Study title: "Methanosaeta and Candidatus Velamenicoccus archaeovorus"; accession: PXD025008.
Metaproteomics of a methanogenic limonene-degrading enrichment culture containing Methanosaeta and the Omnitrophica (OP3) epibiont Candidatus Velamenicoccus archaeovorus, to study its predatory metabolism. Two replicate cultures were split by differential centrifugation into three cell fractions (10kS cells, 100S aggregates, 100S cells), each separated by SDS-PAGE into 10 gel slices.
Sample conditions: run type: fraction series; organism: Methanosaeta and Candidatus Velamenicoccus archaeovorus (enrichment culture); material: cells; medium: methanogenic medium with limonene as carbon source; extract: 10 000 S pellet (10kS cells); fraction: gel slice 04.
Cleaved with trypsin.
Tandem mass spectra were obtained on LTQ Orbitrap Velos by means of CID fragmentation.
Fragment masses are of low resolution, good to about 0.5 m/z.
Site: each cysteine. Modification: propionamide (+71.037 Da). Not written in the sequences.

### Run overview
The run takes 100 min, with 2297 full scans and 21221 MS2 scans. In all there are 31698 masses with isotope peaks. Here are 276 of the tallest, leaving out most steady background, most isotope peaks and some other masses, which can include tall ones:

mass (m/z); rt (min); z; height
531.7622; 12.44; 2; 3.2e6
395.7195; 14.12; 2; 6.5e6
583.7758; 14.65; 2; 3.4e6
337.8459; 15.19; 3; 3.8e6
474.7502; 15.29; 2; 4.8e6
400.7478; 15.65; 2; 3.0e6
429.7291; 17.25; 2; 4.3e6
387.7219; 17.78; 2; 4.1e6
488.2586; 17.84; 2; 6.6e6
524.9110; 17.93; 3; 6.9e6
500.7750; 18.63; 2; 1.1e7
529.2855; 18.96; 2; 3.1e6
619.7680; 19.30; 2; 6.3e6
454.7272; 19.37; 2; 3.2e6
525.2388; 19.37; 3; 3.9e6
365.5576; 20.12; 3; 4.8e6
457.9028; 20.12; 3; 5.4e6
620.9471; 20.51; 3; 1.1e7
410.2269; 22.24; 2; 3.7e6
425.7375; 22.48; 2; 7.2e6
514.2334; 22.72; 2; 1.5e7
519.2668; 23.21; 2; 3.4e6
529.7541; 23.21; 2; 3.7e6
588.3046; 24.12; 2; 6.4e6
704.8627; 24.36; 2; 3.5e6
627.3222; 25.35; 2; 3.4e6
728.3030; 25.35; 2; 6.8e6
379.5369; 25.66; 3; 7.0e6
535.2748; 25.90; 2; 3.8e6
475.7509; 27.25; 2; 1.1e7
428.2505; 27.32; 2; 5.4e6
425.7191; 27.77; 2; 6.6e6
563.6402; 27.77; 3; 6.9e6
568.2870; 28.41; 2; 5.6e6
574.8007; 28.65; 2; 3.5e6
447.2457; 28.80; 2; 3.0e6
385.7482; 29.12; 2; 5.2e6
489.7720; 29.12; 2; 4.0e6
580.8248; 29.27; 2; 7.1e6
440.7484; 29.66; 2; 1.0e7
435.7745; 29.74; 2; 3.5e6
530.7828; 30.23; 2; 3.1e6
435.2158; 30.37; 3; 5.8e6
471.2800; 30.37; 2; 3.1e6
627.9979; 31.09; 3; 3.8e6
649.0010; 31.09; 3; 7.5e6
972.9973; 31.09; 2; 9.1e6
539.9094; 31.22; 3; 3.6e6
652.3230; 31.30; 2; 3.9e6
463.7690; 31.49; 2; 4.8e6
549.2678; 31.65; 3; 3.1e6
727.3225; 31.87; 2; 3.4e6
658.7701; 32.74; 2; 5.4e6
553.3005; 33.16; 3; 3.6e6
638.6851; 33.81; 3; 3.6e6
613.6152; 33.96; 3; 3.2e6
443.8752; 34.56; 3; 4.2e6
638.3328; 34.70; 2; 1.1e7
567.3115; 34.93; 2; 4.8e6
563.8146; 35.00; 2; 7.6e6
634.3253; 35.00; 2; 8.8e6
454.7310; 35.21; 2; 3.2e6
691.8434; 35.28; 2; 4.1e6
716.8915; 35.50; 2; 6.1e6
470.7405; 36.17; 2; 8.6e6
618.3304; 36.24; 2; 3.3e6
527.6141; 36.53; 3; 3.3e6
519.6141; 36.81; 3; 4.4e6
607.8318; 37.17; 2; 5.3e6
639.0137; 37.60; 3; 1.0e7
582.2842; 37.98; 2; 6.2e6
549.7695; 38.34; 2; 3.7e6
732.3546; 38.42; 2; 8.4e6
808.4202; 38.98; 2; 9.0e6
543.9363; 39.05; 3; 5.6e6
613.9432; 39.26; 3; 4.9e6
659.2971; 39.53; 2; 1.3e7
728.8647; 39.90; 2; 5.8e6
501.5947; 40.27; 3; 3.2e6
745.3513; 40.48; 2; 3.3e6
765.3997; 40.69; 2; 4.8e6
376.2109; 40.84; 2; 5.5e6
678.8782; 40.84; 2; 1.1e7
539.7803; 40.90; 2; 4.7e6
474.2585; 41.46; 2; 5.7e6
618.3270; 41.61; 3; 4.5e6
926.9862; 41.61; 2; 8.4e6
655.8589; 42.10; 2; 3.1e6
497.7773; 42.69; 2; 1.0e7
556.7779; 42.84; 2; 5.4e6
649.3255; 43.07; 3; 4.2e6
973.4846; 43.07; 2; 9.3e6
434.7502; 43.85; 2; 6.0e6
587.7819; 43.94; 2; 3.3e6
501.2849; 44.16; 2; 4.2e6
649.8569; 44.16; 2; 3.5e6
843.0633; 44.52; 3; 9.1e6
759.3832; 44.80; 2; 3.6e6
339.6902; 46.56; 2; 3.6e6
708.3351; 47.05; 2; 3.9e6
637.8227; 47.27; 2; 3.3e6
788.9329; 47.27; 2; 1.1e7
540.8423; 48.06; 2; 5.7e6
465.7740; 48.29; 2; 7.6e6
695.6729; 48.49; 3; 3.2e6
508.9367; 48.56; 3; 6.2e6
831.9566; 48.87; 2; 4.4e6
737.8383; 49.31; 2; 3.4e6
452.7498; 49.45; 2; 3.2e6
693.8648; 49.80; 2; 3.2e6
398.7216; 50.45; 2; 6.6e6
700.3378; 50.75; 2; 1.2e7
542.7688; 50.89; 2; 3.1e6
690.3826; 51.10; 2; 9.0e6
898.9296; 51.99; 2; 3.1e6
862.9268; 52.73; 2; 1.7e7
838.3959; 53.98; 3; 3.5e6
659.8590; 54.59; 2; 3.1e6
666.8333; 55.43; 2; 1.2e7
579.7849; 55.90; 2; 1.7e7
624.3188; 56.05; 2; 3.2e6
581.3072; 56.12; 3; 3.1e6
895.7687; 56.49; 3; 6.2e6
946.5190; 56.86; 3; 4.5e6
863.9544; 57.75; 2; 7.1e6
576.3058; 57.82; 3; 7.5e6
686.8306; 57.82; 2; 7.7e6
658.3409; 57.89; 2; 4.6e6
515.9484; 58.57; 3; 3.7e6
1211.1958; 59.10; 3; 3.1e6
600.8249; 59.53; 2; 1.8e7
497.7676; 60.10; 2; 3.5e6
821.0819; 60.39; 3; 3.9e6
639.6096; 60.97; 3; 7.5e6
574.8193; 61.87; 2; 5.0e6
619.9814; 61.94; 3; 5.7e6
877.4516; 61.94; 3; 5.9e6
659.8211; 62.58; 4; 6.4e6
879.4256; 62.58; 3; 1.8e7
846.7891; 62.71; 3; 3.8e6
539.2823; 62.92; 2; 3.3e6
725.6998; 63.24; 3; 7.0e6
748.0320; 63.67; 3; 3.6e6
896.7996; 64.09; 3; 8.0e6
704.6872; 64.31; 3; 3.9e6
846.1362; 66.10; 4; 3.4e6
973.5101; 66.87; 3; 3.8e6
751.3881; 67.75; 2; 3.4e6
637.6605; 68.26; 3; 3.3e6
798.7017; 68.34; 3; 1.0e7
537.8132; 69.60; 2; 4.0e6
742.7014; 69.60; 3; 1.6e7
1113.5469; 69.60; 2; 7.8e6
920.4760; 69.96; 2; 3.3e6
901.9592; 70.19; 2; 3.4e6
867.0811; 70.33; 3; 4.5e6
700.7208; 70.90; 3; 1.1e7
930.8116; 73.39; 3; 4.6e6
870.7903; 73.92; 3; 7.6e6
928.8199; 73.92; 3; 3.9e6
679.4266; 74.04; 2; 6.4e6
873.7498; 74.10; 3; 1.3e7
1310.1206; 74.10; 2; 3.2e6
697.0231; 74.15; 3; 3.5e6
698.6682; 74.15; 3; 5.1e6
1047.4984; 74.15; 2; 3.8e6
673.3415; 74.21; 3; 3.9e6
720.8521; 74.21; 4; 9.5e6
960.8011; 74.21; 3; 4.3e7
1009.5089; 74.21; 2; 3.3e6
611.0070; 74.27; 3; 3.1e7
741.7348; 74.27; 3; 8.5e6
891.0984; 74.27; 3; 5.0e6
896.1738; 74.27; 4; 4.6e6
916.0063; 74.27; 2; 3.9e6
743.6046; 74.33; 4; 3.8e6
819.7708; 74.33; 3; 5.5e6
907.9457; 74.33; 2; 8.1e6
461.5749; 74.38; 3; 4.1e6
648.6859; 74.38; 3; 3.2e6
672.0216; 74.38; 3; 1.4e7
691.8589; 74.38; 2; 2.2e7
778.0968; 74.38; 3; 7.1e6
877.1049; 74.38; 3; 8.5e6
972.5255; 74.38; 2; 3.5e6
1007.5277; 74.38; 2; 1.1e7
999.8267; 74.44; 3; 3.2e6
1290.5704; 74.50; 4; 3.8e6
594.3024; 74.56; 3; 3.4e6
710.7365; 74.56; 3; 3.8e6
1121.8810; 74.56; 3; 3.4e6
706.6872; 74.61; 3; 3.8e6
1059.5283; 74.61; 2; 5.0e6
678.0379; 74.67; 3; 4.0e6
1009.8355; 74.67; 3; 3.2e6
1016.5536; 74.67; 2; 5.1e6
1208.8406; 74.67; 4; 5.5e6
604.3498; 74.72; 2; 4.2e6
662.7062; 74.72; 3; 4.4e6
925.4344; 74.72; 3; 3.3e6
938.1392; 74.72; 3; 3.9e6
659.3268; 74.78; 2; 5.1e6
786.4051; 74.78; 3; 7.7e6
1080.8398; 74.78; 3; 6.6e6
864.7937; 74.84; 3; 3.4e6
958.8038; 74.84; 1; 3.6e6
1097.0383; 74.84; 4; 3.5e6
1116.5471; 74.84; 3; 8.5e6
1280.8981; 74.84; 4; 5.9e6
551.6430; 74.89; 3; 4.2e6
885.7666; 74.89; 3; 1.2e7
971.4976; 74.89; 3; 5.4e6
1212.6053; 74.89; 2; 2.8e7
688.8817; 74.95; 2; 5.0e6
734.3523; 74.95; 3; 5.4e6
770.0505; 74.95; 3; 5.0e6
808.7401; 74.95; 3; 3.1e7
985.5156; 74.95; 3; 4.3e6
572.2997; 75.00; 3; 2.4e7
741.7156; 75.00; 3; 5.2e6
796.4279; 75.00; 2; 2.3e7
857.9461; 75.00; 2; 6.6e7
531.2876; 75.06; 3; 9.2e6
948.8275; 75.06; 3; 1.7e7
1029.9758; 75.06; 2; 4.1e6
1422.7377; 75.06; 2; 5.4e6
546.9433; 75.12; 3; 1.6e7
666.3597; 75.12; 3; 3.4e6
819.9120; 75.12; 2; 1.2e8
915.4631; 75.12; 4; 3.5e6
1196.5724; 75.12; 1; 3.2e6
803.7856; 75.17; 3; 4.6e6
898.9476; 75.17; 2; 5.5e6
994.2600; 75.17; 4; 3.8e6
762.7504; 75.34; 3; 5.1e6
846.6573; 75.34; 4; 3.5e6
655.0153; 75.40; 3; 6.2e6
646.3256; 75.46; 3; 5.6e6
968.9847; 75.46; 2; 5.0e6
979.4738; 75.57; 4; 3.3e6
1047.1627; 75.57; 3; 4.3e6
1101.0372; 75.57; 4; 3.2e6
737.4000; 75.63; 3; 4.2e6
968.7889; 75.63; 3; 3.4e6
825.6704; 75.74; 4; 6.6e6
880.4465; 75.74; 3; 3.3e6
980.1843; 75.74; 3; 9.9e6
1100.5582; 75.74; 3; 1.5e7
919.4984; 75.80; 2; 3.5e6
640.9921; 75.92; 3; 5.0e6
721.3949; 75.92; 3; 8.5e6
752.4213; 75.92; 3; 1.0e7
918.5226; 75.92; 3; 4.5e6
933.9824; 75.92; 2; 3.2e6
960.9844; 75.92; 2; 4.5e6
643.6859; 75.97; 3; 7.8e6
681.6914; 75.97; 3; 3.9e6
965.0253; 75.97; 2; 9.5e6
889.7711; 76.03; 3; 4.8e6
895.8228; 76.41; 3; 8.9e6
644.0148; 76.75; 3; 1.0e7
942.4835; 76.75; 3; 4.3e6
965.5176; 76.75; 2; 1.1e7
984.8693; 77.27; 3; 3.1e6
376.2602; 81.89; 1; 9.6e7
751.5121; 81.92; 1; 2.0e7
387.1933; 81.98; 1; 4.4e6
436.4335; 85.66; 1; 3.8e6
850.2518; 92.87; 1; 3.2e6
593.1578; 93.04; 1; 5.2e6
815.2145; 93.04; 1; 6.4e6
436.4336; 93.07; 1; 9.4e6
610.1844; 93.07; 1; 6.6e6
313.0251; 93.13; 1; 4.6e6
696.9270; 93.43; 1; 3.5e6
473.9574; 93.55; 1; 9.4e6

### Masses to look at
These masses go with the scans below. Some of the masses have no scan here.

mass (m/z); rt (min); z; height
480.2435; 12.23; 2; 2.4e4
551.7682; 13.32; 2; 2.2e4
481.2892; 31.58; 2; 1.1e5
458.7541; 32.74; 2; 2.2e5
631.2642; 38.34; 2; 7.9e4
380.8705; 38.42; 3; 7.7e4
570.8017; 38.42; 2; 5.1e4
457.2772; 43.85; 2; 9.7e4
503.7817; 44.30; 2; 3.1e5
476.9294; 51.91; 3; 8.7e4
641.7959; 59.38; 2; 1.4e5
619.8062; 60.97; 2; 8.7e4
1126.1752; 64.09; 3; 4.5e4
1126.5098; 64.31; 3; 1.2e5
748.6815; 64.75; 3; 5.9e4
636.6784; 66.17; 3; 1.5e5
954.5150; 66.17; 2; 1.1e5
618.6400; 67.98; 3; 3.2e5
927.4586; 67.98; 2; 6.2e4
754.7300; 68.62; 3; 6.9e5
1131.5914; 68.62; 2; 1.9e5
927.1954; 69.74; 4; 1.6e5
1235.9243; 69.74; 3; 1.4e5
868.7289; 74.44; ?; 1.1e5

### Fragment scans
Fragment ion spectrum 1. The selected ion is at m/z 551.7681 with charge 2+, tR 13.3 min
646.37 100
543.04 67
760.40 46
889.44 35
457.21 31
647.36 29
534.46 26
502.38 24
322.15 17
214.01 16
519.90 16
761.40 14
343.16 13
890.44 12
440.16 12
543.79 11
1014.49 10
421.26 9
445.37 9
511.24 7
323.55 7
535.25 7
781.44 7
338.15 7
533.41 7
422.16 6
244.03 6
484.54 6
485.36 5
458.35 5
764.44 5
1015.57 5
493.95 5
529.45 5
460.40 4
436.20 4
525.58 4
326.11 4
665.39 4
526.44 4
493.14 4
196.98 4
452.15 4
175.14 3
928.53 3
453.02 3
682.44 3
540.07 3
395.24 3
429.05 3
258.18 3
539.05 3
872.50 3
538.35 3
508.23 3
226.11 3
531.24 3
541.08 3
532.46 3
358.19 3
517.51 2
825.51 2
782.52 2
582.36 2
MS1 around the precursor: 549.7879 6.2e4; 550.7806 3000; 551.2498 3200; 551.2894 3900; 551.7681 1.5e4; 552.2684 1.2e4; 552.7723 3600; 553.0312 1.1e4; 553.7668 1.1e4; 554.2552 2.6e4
Sequence: VNENPQVM(+15.99)R [99%]
Interpreted peaks: 175.14 y1 | 322.15 y2 | 421.26 y3 | 646.37 y5 | 760.40 y6 | 889.44 y7 | 445.37 y7^2 | 502.38 y8^2 | 214.01 b2 | 343.16 b3 | 457.21 b4 | 682.44 b6 | 781.44 b7 | 928.53 b8 | 531.24 y4-H2O | 872.50 y7-NH3 | 326.11 b3-NH3 | 440.16 b4-NH3 | 665.39 b6-NH3 | 764.44 b7-NH3 | 543.04 precursor-H2O^2 | 458.35 b4 13C | 647.36 y5 13C | 761.40 y6 13C | 782.52 b7 13C | 890.44 y7 13C

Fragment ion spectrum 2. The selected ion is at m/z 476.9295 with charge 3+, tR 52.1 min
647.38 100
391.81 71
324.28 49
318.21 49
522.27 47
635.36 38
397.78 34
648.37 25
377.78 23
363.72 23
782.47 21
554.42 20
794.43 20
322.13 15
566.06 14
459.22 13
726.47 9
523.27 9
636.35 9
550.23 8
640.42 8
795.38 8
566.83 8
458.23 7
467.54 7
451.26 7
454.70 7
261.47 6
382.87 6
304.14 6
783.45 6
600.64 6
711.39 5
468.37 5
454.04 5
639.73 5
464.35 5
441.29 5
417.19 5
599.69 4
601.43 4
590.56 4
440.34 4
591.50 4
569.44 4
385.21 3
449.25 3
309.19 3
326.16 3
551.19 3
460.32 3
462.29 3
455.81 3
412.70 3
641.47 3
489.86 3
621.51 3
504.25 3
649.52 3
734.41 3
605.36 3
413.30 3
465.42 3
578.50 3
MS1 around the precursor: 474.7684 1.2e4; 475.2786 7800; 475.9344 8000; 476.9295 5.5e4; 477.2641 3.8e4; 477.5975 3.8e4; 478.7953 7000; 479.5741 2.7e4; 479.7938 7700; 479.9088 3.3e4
Sequence: RLDHIFPVEFR [99%]
Interpreted peaks: 322.13 y2 | 451.26 y3 | 550.23 y4 | 647.38 y5 | 324.28 y5^2 | 794.43 y6 | 397.78 y6^2 | 385.21 b3 | 522.27 b4 | 635.36 b5 | 318.21 b5^2 | 782.47 b6 | 391.81 b6^2 | 554.42 b9^2 | 304.14 y2-H2O | 504.25 b4-H2O | 523.27 b4 13C | 551.19 y4 13C | 636.35 b5 13C | 648.37 y5 13C | 783.45 b6 13C | 795.38 y6 13C

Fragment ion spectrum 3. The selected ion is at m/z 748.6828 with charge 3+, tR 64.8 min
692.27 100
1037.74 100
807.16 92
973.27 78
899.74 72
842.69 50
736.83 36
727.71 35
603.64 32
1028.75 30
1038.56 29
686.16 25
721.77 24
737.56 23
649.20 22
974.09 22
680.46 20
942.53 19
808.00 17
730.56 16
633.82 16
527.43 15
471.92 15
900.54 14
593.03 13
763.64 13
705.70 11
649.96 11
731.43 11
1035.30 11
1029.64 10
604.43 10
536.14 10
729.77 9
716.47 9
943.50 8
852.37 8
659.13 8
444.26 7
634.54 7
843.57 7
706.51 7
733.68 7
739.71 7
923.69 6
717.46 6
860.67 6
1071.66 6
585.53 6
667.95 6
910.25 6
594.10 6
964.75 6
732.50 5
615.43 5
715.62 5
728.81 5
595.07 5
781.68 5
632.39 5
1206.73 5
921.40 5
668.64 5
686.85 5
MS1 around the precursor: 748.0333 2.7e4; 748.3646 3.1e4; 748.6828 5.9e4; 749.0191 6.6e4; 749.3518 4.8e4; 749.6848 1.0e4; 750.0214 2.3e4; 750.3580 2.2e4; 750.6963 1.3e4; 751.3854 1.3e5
Sequence: GIEM(+15.99)NASDILIEPWEHSMR [99%]
Interpreted peaks: 659.13 y5 | 942.53 y7 | 471.92 y7^2 | 1071.66 y8 | 536.14 y8^2 | 593.03 y9^2 | 705.70 y11^2 | 763.64 y12^2 | 807.16 y13^2 | 842.69 y14^2 | 899.74 y15^2 | 973.27 y16^2 | 1037.74 y17^2 | 692.27 y17^3 | 729.77 y18^3 | 632.39 b6 | 1035.30 b18^2 | 649.20 y10^2 or y16^3 | 943.50 y7 13C

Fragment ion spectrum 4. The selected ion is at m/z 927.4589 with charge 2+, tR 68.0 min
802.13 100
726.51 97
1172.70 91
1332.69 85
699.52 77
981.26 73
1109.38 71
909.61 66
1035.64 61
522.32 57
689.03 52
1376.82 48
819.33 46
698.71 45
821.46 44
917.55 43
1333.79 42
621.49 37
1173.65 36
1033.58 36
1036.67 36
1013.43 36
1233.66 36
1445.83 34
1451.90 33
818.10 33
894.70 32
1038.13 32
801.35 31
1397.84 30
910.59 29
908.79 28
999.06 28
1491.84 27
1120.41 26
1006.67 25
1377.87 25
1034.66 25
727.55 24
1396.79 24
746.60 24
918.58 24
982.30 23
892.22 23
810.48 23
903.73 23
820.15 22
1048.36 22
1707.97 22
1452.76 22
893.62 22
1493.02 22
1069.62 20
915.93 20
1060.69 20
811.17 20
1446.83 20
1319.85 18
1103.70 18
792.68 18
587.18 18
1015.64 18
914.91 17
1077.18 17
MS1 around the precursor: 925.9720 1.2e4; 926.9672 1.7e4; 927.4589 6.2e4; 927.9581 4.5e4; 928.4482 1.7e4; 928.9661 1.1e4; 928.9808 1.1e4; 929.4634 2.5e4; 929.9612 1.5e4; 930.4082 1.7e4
Sequence: AYQDGFHDVSLVLFDK [99%]
Interpreted peaks: 522.32 y4 | 621.49 y5 | 821.46 y7 | 1035.64 y9 | 1172.70 y10 | 587.18 y10^2 | 1319.85 y11 | 1376.82 y12 | 689.03 y12^2 | 1491.84 y13 | 746.60 y13^2 | 810.48 y14^2 | 892.22 y15^2 | 819.33 b7 | 1033.58 b9 | 1120.41 b10 | 1233.66 b11 | 1332.69 b12 | 1445.83 b13 | 1707.97 b15 | 801.35 b7-H2O | 820.15 b7 13C | 1034.66 b9 13C | 1036.67 y9 13C | 1173.65 y10 13C | 1333.79 b12 13C | 1377.87 y12 13C | 1446.83 b13 13C | 1493.02 y13 13C

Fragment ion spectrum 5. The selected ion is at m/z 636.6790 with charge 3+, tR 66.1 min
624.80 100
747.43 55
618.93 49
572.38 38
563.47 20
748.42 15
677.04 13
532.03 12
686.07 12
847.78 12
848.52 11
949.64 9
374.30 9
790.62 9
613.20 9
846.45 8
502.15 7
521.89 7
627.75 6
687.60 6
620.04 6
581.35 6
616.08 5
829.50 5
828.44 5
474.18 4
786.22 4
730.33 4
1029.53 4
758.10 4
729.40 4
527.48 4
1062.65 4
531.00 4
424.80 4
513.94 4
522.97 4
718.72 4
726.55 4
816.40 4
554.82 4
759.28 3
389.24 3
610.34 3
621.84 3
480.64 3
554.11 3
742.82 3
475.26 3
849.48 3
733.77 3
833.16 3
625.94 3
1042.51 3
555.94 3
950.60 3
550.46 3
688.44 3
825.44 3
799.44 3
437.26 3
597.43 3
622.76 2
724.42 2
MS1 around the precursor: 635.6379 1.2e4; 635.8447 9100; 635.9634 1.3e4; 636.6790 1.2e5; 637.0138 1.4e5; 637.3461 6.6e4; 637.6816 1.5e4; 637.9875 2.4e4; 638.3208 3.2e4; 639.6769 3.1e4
Sequence: EYNLNLVLTTPNVVYR [90%]
Interpreted peaks: 437.26 y3 | 848.52 y7 | 949.64 y8 | 1062.65 y9 | 532.03 y9^2 | 846.45 b7 | 686.07 y12-H2O^2 | 389.24 b3-H2O | 828.44 b7-H2O | 829.50 b7-NH3 | 374.30 y6^2 or b6^2 | 572.38 b10-H2O^2 or y10-H2O^2 | 747.43 y6 or b6 | 849.48 y7 13C | 950.60 y8 13C

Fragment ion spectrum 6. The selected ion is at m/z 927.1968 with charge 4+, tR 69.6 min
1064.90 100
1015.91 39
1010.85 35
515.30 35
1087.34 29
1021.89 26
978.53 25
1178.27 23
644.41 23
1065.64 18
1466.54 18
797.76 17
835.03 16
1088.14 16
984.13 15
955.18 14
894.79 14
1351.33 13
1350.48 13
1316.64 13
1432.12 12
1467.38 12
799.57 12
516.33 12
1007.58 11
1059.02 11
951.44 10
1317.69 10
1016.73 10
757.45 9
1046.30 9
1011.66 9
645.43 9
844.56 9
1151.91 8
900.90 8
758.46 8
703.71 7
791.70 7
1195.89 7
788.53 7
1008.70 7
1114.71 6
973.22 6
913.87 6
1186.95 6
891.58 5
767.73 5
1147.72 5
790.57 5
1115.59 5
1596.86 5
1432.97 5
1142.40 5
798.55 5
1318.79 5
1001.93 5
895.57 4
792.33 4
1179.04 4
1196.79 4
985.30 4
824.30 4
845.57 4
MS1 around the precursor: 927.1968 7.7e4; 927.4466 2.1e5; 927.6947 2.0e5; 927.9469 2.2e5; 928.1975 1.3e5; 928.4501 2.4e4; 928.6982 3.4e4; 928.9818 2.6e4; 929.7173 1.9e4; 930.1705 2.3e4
Sequence: VPTFTELYYSDPTTAGDSNLKPETAYSLEPGWR [90%]
Interpreted peaks: 515.30 y4 | 644.41 y5 | 757.45 y6 | 844.56 y7 | 1007.58 y8 | 767.73 y13^2 | 1010.85 y18^2 | 1046.30 y19^2 | 1195.89 y22^2 | 797.76 y22^3 | 788.53 b7 | 951.44 b8 | 1114.71 b9 | 1316.64 b11 | 1087.34 b20^2 | 1350.48 b25^2 | 1432.12 b26^2 | 516.33 y4 13C | 645.43 y5 13C | 845.57 y7 13C | 1008.70 y8 13C | 1115.59 b9 13C | 1317.69 b11 13C

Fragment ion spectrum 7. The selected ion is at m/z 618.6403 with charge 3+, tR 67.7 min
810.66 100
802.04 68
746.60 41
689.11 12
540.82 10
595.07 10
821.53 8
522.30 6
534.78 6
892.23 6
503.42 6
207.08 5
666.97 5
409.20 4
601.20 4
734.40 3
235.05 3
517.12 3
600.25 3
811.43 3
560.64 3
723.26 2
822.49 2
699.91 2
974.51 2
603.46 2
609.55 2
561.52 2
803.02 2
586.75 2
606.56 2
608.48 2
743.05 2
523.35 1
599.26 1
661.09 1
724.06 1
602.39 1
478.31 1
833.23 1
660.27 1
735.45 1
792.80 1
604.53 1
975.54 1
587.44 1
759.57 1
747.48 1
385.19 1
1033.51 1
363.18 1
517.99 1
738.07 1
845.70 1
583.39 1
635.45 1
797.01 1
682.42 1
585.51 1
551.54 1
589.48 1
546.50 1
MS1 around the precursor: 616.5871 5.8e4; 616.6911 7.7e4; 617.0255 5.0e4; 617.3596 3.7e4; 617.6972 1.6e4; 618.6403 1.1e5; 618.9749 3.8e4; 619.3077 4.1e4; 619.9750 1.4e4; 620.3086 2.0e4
The same neutral mass as scan 4, in a different charge state and at about the same time. Shared peaks include scan 4's y4, y7, y12^2, y13^2 and y14^2.
Sequence: AYQDGFHDVSLVLFDK [99%]
Interpreted peaks: 409.20 y3 | 522.30 y4 | 734.40 y6 | 821.53 y7 | 689.11 y12^2 | 746.60 y13^2 | 810.66 y14^2 | 540.82 y14^3 | 595.07 y15^3 | 235.05 b2 | 560.64 b10^2 | 666.97 b12^2 | 723.26 b13^2 | 207.08 a2 | 523.35 y4 13C | 735.45 y6 13C | 822.49 y7 13C

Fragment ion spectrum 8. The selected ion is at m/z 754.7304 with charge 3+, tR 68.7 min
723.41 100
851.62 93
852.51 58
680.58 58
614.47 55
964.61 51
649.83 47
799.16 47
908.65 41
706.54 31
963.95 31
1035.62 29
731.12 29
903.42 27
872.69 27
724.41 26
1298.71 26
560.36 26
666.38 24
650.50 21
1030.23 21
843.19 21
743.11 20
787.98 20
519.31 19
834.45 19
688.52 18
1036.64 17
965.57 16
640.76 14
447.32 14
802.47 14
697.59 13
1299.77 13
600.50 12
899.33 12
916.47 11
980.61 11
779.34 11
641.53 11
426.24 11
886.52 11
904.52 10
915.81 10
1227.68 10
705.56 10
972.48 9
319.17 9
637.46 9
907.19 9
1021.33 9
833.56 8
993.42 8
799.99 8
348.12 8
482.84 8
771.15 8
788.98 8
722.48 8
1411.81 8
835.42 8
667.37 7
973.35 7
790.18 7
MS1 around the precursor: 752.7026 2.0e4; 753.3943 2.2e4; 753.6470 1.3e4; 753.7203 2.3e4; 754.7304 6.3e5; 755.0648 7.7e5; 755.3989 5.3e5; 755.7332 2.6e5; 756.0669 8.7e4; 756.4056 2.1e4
Sequence: FEAVIQNTPNIAIQGFSLDGK [99%]
Interpreted peaks: 319.17 y3 | 519.31 y5 | 666.38 y6 | 723.41 y7 | 851.62 y8 | 426.24 y8^2 | 964.61 y9 | 482.84 y9^2 | 1035.62 y10 | 680.58 y13^2 | 731.12 y14^2 | 787.98 y15^2 | 908.65 y17^2 | 348.12 b3 | 447.32 b4 | 560.36 b5 | 688.52 b6 | 802.47 b7 | 903.42 b8 | 1227.68 b11 | 614.47 b11^2 | 1298.71 b12 | 649.83 b12^2 | 1411.81 b13 | 706.54 b13^2 | 799.16 b15^2 | 872.69 b16^2 | 916.47 b17^2 | 1030.23 b19^2 | 834.45 y8-NH3 | 886.52 b8-NH3 | 697.59 b13-H2O^2 | 907.19 b17-H2O^2 | 972.48 b18^2 or a9 | 667.37 y6 13C | 724.41 y7 13C | 835.42 y8-NH3 13C | 852.51 y8 13C | 904.52 b8 13C | 965.57 y9 13C | 1036.64 y10 13C | 1299.77 b12 13C

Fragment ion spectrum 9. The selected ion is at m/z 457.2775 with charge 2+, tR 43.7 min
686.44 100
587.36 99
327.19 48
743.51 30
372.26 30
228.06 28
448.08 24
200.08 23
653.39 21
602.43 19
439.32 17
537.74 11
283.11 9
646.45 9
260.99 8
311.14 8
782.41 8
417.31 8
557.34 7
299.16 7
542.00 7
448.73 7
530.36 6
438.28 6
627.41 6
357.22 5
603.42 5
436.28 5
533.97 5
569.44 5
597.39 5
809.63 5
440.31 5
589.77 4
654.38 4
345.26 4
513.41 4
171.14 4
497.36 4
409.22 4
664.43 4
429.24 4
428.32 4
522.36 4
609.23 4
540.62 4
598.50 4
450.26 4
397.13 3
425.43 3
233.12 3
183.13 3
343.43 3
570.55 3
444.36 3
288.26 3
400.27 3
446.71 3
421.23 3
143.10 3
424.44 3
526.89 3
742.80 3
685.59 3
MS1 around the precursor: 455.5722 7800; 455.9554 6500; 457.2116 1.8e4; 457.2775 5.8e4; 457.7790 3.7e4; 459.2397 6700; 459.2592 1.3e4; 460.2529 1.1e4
Sequence: NLVGLEIR [99%]
Interpreted peaks: 288.26 y2 | 417.31 y3 | 530.36 y4 | 587.36 y5 | 686.44 y6 | 228.06 b2 | 327.19 b3 | 497.36 b5 | 569.44 y5-H2O | 782.41 y7-NH3 | 200.08 a2 | 299.16 a3 | 448.08 precursor-H2O^2

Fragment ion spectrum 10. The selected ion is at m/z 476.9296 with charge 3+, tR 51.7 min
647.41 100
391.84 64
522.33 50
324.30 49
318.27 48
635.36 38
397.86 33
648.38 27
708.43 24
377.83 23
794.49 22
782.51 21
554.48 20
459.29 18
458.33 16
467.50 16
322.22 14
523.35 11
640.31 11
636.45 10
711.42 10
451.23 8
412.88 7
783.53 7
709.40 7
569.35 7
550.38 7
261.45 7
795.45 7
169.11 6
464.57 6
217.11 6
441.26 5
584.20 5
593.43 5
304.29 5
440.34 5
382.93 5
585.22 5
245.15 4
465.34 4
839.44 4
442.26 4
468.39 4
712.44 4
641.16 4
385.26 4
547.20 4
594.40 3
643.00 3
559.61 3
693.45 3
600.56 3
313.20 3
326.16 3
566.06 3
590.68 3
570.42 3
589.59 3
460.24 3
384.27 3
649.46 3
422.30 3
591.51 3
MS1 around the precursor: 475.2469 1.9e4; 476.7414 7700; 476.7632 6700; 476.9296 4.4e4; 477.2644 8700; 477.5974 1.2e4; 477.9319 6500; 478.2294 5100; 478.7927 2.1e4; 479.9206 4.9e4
Same precursor as scan 2 and at about the same time. Shared peaks include that scan's b9^2, y2, y3, y4, y5, y5^2, y6 and y6^2.
Sequence: RLDHIFPVEFR [99%]
Interpreted peaks: 322.22 y2 | 451.23 y3 | 550.38 y4 | 647.41 y5 | 324.30 y5^2 | 794.49 y6 | 397.86 y6^2 | 385.26 b3 | 522.33 b4 | 635.36 b5 | 318.27 b5^2 | 782.51 b6 | 391.84 b6^2 | 440.34 b7^2 | 554.48 b9^2 | 523.35 b4 13C | 636.45 b5 13C | 648.38 y5 13C | 783.53 b6 13C | 795.45 y6 13C

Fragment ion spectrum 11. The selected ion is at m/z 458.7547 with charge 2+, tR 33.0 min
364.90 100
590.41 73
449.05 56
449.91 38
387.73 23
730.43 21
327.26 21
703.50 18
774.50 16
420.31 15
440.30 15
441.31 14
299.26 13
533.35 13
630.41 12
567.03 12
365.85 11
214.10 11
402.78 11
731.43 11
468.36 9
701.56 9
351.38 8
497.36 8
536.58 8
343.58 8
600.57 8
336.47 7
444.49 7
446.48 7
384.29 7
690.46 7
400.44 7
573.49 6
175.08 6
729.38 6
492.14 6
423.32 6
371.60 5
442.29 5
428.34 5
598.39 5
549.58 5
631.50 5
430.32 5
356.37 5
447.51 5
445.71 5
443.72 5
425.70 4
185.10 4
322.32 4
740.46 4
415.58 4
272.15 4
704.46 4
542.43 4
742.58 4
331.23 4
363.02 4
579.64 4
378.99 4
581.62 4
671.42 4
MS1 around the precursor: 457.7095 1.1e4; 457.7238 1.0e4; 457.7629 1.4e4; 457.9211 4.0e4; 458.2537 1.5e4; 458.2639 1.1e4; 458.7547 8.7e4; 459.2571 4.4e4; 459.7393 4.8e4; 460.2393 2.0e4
Sequence: AAALGLNMR [99%]
Interpreted peaks: 175.08 y1 | 420.31 y3 | 533.35 y4 | 590.41 y5 | 703.50 y6 | 774.50 y7 | 387.73 y7^2 | 423.32 y8^2 | 214.10 b3 | 327.26 b4 | 384.29 b5 | 497.36 b6 | 742.58 b8 | 299.26 a4 | 704.46 y6 13C

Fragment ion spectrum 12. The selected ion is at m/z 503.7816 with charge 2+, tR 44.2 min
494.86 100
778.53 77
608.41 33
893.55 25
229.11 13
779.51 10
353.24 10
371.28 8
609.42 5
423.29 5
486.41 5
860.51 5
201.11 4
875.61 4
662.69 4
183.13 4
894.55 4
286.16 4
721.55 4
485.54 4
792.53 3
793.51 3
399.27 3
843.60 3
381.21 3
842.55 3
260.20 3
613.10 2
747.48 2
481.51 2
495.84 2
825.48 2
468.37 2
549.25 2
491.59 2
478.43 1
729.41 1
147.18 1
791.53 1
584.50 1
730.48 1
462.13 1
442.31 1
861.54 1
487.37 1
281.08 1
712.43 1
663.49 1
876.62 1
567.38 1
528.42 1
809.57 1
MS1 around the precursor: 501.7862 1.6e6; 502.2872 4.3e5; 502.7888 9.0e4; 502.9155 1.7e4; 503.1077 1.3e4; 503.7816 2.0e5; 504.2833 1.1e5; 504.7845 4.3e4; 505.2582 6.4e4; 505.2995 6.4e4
Sequence: IDGLNAYIK [99%]
Interpreted peaks: 147.18 y1 | 260.20 y2 | 423.29 y3 | 608.41 y5 | 721.55 y6 | 778.53 y7 | 893.55 y8 | 229.11 b2 | 286.16 b3 | 399.27 b4 | 860.51 b8 | 875.61 y8-H2O | 381.21 b4-H2O | 842.55 b8-H2O | 843.60 b8-NH3 | 201.11 a2 | 371.28 a4 | 494.86 precursor-H2O^2 | 609.42 y5 13C | 779.51 y7 13C | 861.54 b8 13C | 876.62 y8-H2O 13C | 894.55 y8 13C

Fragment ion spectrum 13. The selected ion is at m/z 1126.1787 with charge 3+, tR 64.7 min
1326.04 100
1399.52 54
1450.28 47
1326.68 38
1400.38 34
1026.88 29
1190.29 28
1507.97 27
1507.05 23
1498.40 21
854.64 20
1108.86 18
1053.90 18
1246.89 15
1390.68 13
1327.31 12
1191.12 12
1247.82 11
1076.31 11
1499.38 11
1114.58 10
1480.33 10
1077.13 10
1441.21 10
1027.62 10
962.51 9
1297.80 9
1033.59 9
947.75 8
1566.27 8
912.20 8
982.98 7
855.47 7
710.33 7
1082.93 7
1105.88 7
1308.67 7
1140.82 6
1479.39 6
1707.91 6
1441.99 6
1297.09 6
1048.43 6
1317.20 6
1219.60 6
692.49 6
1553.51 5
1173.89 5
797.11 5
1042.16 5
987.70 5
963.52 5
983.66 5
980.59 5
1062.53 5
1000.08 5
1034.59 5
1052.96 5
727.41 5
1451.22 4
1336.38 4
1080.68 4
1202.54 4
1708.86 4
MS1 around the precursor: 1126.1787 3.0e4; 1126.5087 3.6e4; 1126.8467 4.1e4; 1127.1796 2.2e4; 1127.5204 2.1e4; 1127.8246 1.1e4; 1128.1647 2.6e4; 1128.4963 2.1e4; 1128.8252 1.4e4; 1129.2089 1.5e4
Sequence: GGSYNTFGTLVEVSAAN(+0.98)DKSSAWASGEYYDTK [90%]
Interpreted peaks: 962.51 y8 | 1033.59 y9 | 1219.60 y10 | 797.11 y14^2 | 1707.91 y15 | 854.64 y15^2 | 912.20 y16^2 | 947.75 y17^2 | 982.98 y18^2 | 1026.88 y19^2 | 1076.31 y20^2 | 1140.82 y21^2 | 1190.29 y22^2 | 1246.89 y23^2 | 1297.09 y24^2 | 1326.04 y25^2 | 1399.52 y26^2 | 1507.05 y28^2 | 727.41 b7 | 1507.97 b29^2 | 1202.54 y10-NH3 | 710.33 b7-NH3 | 980.59 b10-H2O | 1308.67 b13-NH3 | 963.52 y8 13C | 1034.59 y9 13C | 1708.86 y15 13C

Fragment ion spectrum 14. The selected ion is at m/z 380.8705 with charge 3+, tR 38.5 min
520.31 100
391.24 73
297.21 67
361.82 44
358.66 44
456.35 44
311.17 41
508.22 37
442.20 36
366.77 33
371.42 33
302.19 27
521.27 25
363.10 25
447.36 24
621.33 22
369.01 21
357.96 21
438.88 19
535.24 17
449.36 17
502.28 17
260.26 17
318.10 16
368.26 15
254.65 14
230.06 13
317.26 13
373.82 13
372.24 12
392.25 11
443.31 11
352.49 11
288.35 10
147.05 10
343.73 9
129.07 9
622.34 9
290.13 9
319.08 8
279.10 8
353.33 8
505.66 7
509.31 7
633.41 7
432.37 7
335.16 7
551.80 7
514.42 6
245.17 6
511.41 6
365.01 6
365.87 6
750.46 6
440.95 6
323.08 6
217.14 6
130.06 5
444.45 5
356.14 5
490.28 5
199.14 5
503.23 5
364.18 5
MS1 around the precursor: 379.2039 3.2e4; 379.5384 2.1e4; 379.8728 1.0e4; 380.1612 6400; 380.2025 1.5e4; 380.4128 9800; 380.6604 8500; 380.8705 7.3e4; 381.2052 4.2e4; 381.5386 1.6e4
Sequence: TKYDLEMLK [99%]
Interpreted peaks: 147.05 y1 | 260.26 y2 | 391.24 y3 | 633.41 y5 | 317.26 y5^2 | 456.35 y7^2 | 230.06 b2 | 508.22 b4 | 254.65 b4^2 | 621.33 b5 | 311.17 b5^2 | 750.46 b6 | 129.07 y1-H2O | 502.28 y4-H2O | 447.36 y7-H2O^2 | 490.28 b4-H2O | 302.19 b5-H2O^2 | 366.77 b6-H2O^2 | 520.31 y4 or y8^2 | 392.25 y3 13C | 509.31 b4 13C | 622.34 b5 13C

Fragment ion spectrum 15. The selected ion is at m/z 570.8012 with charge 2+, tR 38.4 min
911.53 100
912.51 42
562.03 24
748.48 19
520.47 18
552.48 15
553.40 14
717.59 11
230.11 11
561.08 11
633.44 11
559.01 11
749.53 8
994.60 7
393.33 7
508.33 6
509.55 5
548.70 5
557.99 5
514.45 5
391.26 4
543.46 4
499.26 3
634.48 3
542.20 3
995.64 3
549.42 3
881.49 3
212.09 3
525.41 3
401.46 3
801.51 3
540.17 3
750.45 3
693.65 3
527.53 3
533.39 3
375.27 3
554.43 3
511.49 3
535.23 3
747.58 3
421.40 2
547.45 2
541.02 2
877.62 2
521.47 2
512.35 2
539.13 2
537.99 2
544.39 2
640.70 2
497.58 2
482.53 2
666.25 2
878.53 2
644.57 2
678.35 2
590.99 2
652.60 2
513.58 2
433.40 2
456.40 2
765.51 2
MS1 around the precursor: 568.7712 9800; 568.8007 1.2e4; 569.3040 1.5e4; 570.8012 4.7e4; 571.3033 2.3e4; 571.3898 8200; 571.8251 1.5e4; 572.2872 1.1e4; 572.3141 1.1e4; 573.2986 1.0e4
Same neutral mass as scan 14, in a different charge state and at about the same time. Recurring here: scan 14's b2, b4, b6, y3 and y5.
Sequence: TKYDLEMLK [99%]
Interpreted peaks: 391.26 y3 | 633.44 y5 | 748.48 y6 | 911.53 y7 | 230.11 b2 | 393.33 b3 | 508.33 b4 | 750.45 b6 | 881.49 b7 | 994.60 b8 | 375.27 b3-H2O | 520.47 y4 or y8^2 | 562.03 precursor-H2O^2 | 634.48 y5 13C | 749.53 y6 13C | 912.51 y7 13C | 995.64 b8 13C

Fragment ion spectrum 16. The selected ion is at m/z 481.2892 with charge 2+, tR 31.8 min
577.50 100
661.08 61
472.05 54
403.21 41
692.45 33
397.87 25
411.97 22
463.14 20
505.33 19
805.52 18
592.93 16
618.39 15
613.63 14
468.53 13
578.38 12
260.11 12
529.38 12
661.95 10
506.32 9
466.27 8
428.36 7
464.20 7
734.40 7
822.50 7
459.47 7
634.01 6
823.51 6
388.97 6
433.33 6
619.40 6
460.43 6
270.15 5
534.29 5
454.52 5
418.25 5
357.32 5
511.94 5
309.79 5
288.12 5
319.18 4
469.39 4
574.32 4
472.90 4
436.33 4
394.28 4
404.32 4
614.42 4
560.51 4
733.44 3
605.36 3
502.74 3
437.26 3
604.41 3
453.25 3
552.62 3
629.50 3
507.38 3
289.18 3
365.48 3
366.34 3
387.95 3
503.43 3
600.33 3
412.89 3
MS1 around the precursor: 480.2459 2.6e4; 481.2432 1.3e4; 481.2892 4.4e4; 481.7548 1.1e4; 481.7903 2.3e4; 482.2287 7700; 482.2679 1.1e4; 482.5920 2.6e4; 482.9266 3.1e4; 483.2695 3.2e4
Sequence: GVIYTAPIK [99%]
Interpreted peaks: 260.11 y2 | 357.32 y3 | 428.36 y4 | 529.38 y5 | 692.45 y6 | 805.52 y7 | 403.21 y7^2 | 270.15 b3 | 433.33 b4 | 534.29 b5 | 605.36 b6 | 472.05 precursor-H2O^2

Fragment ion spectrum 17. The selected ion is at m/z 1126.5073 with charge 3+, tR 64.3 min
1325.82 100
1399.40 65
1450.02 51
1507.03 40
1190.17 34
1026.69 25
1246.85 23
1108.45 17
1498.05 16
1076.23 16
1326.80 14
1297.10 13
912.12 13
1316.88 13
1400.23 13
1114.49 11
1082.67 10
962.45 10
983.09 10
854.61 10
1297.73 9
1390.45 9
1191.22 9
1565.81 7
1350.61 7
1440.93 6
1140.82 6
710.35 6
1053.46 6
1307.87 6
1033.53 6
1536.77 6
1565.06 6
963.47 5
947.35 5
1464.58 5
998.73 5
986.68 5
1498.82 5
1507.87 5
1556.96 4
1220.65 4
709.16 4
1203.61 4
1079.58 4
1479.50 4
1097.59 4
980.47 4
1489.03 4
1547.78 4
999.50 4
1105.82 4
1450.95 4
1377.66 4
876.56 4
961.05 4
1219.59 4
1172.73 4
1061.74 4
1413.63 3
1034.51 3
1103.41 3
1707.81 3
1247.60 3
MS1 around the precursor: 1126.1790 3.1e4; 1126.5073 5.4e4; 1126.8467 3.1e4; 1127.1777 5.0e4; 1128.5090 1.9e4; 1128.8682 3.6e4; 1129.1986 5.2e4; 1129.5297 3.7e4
Sequence: GGSYNTFGTLVEVSAAN(+0.98)DKSSAWASGEYYDTK as its M+1 isotope [90%]
Interpreted peaks: 962.45 y8 | 1033.53 y9 | 1219.59 y10 | 1377.66 y12 | 1464.58 y13 | 1707.81 y15 | 854.61 y15^2 | 912.12 y16^2 | 947.35 y17^2 | 983.09 y18^2 | 1026.69 y19^2 | 1076.23 y20^2 | 1190.17 y22^2 | 1246.85 y23^2 | 1297.10 y24^2 | 1325.82 y25^2 | 1399.40 y26^2 | 1450.02 y27^2 | 1507.03 y28^2 | 1097.59 b11 | 1172.73 b23^2 | 1316.88 y25-H2O^2 | 710.35 b7-NH3 | 980.47 b10-H2O | 1536.77 b16-H2O | 1390.45 y26-H2O^2 or y26-NH3^2 | 963.47 y8 13C | 1034.51 y9 13C

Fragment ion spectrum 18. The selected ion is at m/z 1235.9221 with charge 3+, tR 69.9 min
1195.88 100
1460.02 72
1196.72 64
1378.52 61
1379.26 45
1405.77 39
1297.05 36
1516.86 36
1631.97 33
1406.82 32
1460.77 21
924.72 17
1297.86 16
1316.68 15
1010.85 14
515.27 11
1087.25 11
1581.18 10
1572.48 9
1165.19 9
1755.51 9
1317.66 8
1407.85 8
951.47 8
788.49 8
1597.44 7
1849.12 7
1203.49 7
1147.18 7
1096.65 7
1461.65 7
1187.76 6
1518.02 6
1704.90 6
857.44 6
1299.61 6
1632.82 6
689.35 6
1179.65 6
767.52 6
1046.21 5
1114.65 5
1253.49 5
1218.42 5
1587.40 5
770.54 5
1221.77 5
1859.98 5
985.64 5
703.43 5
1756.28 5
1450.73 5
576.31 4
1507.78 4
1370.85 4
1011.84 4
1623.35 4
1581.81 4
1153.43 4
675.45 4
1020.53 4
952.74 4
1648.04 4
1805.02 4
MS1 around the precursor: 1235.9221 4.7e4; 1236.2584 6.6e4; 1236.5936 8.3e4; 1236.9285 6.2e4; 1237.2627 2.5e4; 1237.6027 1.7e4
Same neutral mass as scan 6, in a different charge state and at about the same time. The peaks in common include that scan's b9, b11, b20^2, y4, y13^2, y18^2, y19^2 and y22^2.
Sequence: VPTFTELYYSDPTTAGDSNLKPETAYSLEPGWR [99%]
Interpreted peaks: 515.27 y4 | 1179.65 y10 | 1405.77 y12 | 703.43 y12^2 | 767.52 y13^2 | 924.72 y16^2 | 1010.85 y18^2 | 1046.21 y19^2 | 1147.18 y21^2 | 1195.88 y22^2 | 1297.05 y24^2 | 1378.52 y25^2 | 1460.02 y26^2 | 1581.18 y28^2 | 1704.90 y30^2 | 1755.51 y31^2 | 675.45 b6 | 788.49 b7 | 951.47 b8 | 1114.65 b9 | 1316.68 b11 | 1087.25 b20^2 | 1450.73 y26-H2O^2 | 1572.48 y28-NH3^2 | 770.54 b7-H2O | 1587.40 b29-H2O^2 | 1317.66 b11 13C | 1406.82 y12 13C

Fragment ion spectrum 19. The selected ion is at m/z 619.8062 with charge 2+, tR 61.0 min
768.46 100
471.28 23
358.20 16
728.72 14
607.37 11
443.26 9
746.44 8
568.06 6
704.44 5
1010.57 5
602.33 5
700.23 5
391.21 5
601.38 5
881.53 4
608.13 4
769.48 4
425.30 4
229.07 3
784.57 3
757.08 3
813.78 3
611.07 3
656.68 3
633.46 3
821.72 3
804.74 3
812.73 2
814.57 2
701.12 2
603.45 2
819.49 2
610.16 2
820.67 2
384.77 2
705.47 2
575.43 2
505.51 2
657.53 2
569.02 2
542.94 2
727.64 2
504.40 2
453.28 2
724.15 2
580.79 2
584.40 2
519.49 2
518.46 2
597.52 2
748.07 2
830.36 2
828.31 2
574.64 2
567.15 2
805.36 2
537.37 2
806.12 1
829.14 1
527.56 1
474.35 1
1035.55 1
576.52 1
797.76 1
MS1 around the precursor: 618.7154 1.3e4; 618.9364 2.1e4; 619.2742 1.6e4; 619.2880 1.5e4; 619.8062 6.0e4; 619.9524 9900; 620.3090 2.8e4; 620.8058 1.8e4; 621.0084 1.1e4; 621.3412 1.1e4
Sequence: IDEIPFDFSR [99%]
Interpreted peaks: 768.46 y6 | 384.77 y6^2 | 881.53 y7 | 1010.57 y8 | 229.07 b2 | 358.20 b3 | 471.28 b4 | 391.21 y3-H2O | 443.26 a4 | 769.48 y6 13C

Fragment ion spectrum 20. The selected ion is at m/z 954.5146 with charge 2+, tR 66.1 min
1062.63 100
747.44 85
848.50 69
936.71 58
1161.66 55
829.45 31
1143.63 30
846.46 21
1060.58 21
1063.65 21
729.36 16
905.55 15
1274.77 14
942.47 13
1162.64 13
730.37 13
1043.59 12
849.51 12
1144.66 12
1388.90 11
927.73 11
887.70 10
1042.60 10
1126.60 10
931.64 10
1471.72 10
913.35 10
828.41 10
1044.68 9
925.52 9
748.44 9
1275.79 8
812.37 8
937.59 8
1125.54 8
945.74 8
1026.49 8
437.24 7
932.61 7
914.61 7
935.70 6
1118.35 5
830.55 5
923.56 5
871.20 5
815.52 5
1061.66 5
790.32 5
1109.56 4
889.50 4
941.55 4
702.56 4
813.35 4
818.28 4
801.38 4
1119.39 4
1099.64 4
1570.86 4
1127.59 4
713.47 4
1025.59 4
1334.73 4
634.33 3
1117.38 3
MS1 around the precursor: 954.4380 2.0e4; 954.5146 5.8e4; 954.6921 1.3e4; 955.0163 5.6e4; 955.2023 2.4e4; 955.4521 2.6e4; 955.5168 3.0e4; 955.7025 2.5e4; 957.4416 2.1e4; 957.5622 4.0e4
The same neutral mass as scan 5, in a different charge state and at about the same time. Shared peaks include that scan's b7, y3, y7 and y9.
Sequence: EYNLNLVLTTPNVVYR [99%]
Interpreted peaks: 437.24 y3 | 848.50 y7 | 1062.63 y9 | 1161.66 y10 | 1274.77 y11 | 1388.90 y12 | 634.33 b5 | 846.46 b7 | 1060.58 b9 | 1471.72 b13 | 1570.86 b14 | 729.36 b6-H2O | 828.41 b7-H2O | 829.45 b7-NH3 | 941.55 b8-H2O | 942.47 b8-NH3 | 1042.60 b9-H2O | 1043.59 b9-NH3 | 747.44 y6 or b6 | 1143.63 b10-H2O or y10-H2O | 945.74 precursor-H2O^2 | 849.51 y7 13C | 1044.68 b9-NH3 13C | 1061.66 b9 13C | 1063.65 y9 13C | 1162.64 y10 13C | 1275.79 y11 13C

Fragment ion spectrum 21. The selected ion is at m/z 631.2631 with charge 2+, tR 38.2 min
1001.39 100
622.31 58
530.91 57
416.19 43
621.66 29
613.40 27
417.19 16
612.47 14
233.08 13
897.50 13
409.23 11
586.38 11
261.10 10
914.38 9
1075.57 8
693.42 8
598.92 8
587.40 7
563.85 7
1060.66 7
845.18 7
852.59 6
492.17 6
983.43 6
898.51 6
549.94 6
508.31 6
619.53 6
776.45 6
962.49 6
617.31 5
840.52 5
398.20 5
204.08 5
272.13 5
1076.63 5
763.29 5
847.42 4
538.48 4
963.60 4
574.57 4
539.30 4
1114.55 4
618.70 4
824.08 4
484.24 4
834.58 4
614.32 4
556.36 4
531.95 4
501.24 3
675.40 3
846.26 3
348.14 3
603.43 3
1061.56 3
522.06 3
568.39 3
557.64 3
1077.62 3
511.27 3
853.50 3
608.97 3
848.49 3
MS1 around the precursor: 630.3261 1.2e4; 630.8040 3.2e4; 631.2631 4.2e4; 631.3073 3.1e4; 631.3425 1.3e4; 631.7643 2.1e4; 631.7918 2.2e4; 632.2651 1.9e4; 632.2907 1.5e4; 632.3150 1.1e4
Sequence: none found

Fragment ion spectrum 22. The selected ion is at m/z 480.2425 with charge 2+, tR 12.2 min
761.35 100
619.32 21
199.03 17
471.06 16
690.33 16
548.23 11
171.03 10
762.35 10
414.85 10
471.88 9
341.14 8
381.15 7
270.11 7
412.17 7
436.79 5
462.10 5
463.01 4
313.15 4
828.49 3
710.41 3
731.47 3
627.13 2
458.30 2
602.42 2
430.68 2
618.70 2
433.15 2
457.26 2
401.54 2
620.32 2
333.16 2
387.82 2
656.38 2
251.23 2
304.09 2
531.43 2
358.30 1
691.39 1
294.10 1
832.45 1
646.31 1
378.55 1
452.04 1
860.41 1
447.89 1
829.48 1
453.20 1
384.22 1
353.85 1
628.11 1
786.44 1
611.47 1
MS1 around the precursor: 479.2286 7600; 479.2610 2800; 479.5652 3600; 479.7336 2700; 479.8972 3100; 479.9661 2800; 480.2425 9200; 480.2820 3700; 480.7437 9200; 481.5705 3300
Sequence: VVAAADEER [99%]
Interpreted peaks: 548.23 y4 | 619.32 y5 | 690.33 y6 | 761.35 y7 | 381.15 y7^2 | 199.03 b2 | 270.11 b3 | 341.14 b4 | 412.17 b5 | 171.03 a2 | 313.15 a4 | 471.06 precursor-H2O^2 | 620.32 y5 13C | 691.39 y6 13C | 762.35 y7 13C

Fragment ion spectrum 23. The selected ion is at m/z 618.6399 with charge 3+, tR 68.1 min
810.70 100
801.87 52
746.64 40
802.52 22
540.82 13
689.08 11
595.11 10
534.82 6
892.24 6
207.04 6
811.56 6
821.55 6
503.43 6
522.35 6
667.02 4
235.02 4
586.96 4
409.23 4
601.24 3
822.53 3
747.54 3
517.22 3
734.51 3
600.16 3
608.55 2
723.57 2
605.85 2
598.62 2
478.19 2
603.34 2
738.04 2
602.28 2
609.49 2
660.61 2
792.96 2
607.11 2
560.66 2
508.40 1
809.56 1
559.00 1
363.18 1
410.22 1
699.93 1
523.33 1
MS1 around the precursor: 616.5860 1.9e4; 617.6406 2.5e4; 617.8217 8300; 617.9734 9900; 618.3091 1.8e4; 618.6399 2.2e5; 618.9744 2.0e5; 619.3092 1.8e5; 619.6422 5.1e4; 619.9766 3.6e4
The same precursor as scan 7 and at about the same time. Shared peaks include that scan's y4, y6, y7, y12^2, y13^2, y14^2, y14^3 and y15^3.
Sequence: AYQDGFHDVSLVLFDK [99%]
Interpreted peaks: 409.23 y3 | 522.35 y4 | 734.51 y6 | 821.55 y7 | 586.96 y10^2 | 689.08 y12^2 | 746.64 y13^2 | 810.70 y14^2 | 540.82 y14^3 | 892.24 y15^2 | 595.11 y15^3 | 235.02 b2 | 363.18 b3 | 478.19 b4 | 667.02 b12^2 | 723.57 b13^2 | 603.34 y5-H2O | 410.22 y3 13C | 523.33 y4 13C | 822.53 y7 13C

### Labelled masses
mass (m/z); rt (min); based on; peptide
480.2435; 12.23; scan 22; VVAAADEER
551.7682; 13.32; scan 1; VNENPQVM(+15.99)R
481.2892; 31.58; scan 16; GVIYTAPIK
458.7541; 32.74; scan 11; AAALGLNMR
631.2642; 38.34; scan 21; not assigned
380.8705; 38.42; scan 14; TKYDLEMLK
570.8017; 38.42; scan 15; TKYDLEMLK
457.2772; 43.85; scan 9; NLVGLEIR
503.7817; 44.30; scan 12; IDGLNAYIK
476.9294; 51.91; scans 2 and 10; RLDHIFPVEFR
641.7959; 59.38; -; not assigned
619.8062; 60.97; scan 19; IDEIPFDFSR
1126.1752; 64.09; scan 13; GGSYNTFGTLVEVSAAN(+0.98)DKSSAWASGEYYDTK
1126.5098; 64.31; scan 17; GGSYNTFGTLVEVSAAN(+0.98)DKSSAWASGEYYDTK as its M+1 isotope
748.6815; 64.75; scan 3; GIEM(+15.99)NASDILIEPWEHSMR
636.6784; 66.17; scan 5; EYNLNLVLTTPNVVYR
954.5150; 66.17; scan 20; EYNLNLVLTTPNVVYR
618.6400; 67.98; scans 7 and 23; AYQDGFHDVSLVLFDK
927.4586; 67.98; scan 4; AYQDGFHDVSLVLFDK
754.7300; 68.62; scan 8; FEAVIQNTPNIAIQGFSLDGK
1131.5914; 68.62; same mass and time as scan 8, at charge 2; FEAVIQNTPNIAIQGFSLDGK
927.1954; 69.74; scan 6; VPTFTELYYSDPTTAGDSNLKPETAYSLEPGWR
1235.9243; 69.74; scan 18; VPTFTELYYSDPTTAGDSNLKPETAYSLEPGWR
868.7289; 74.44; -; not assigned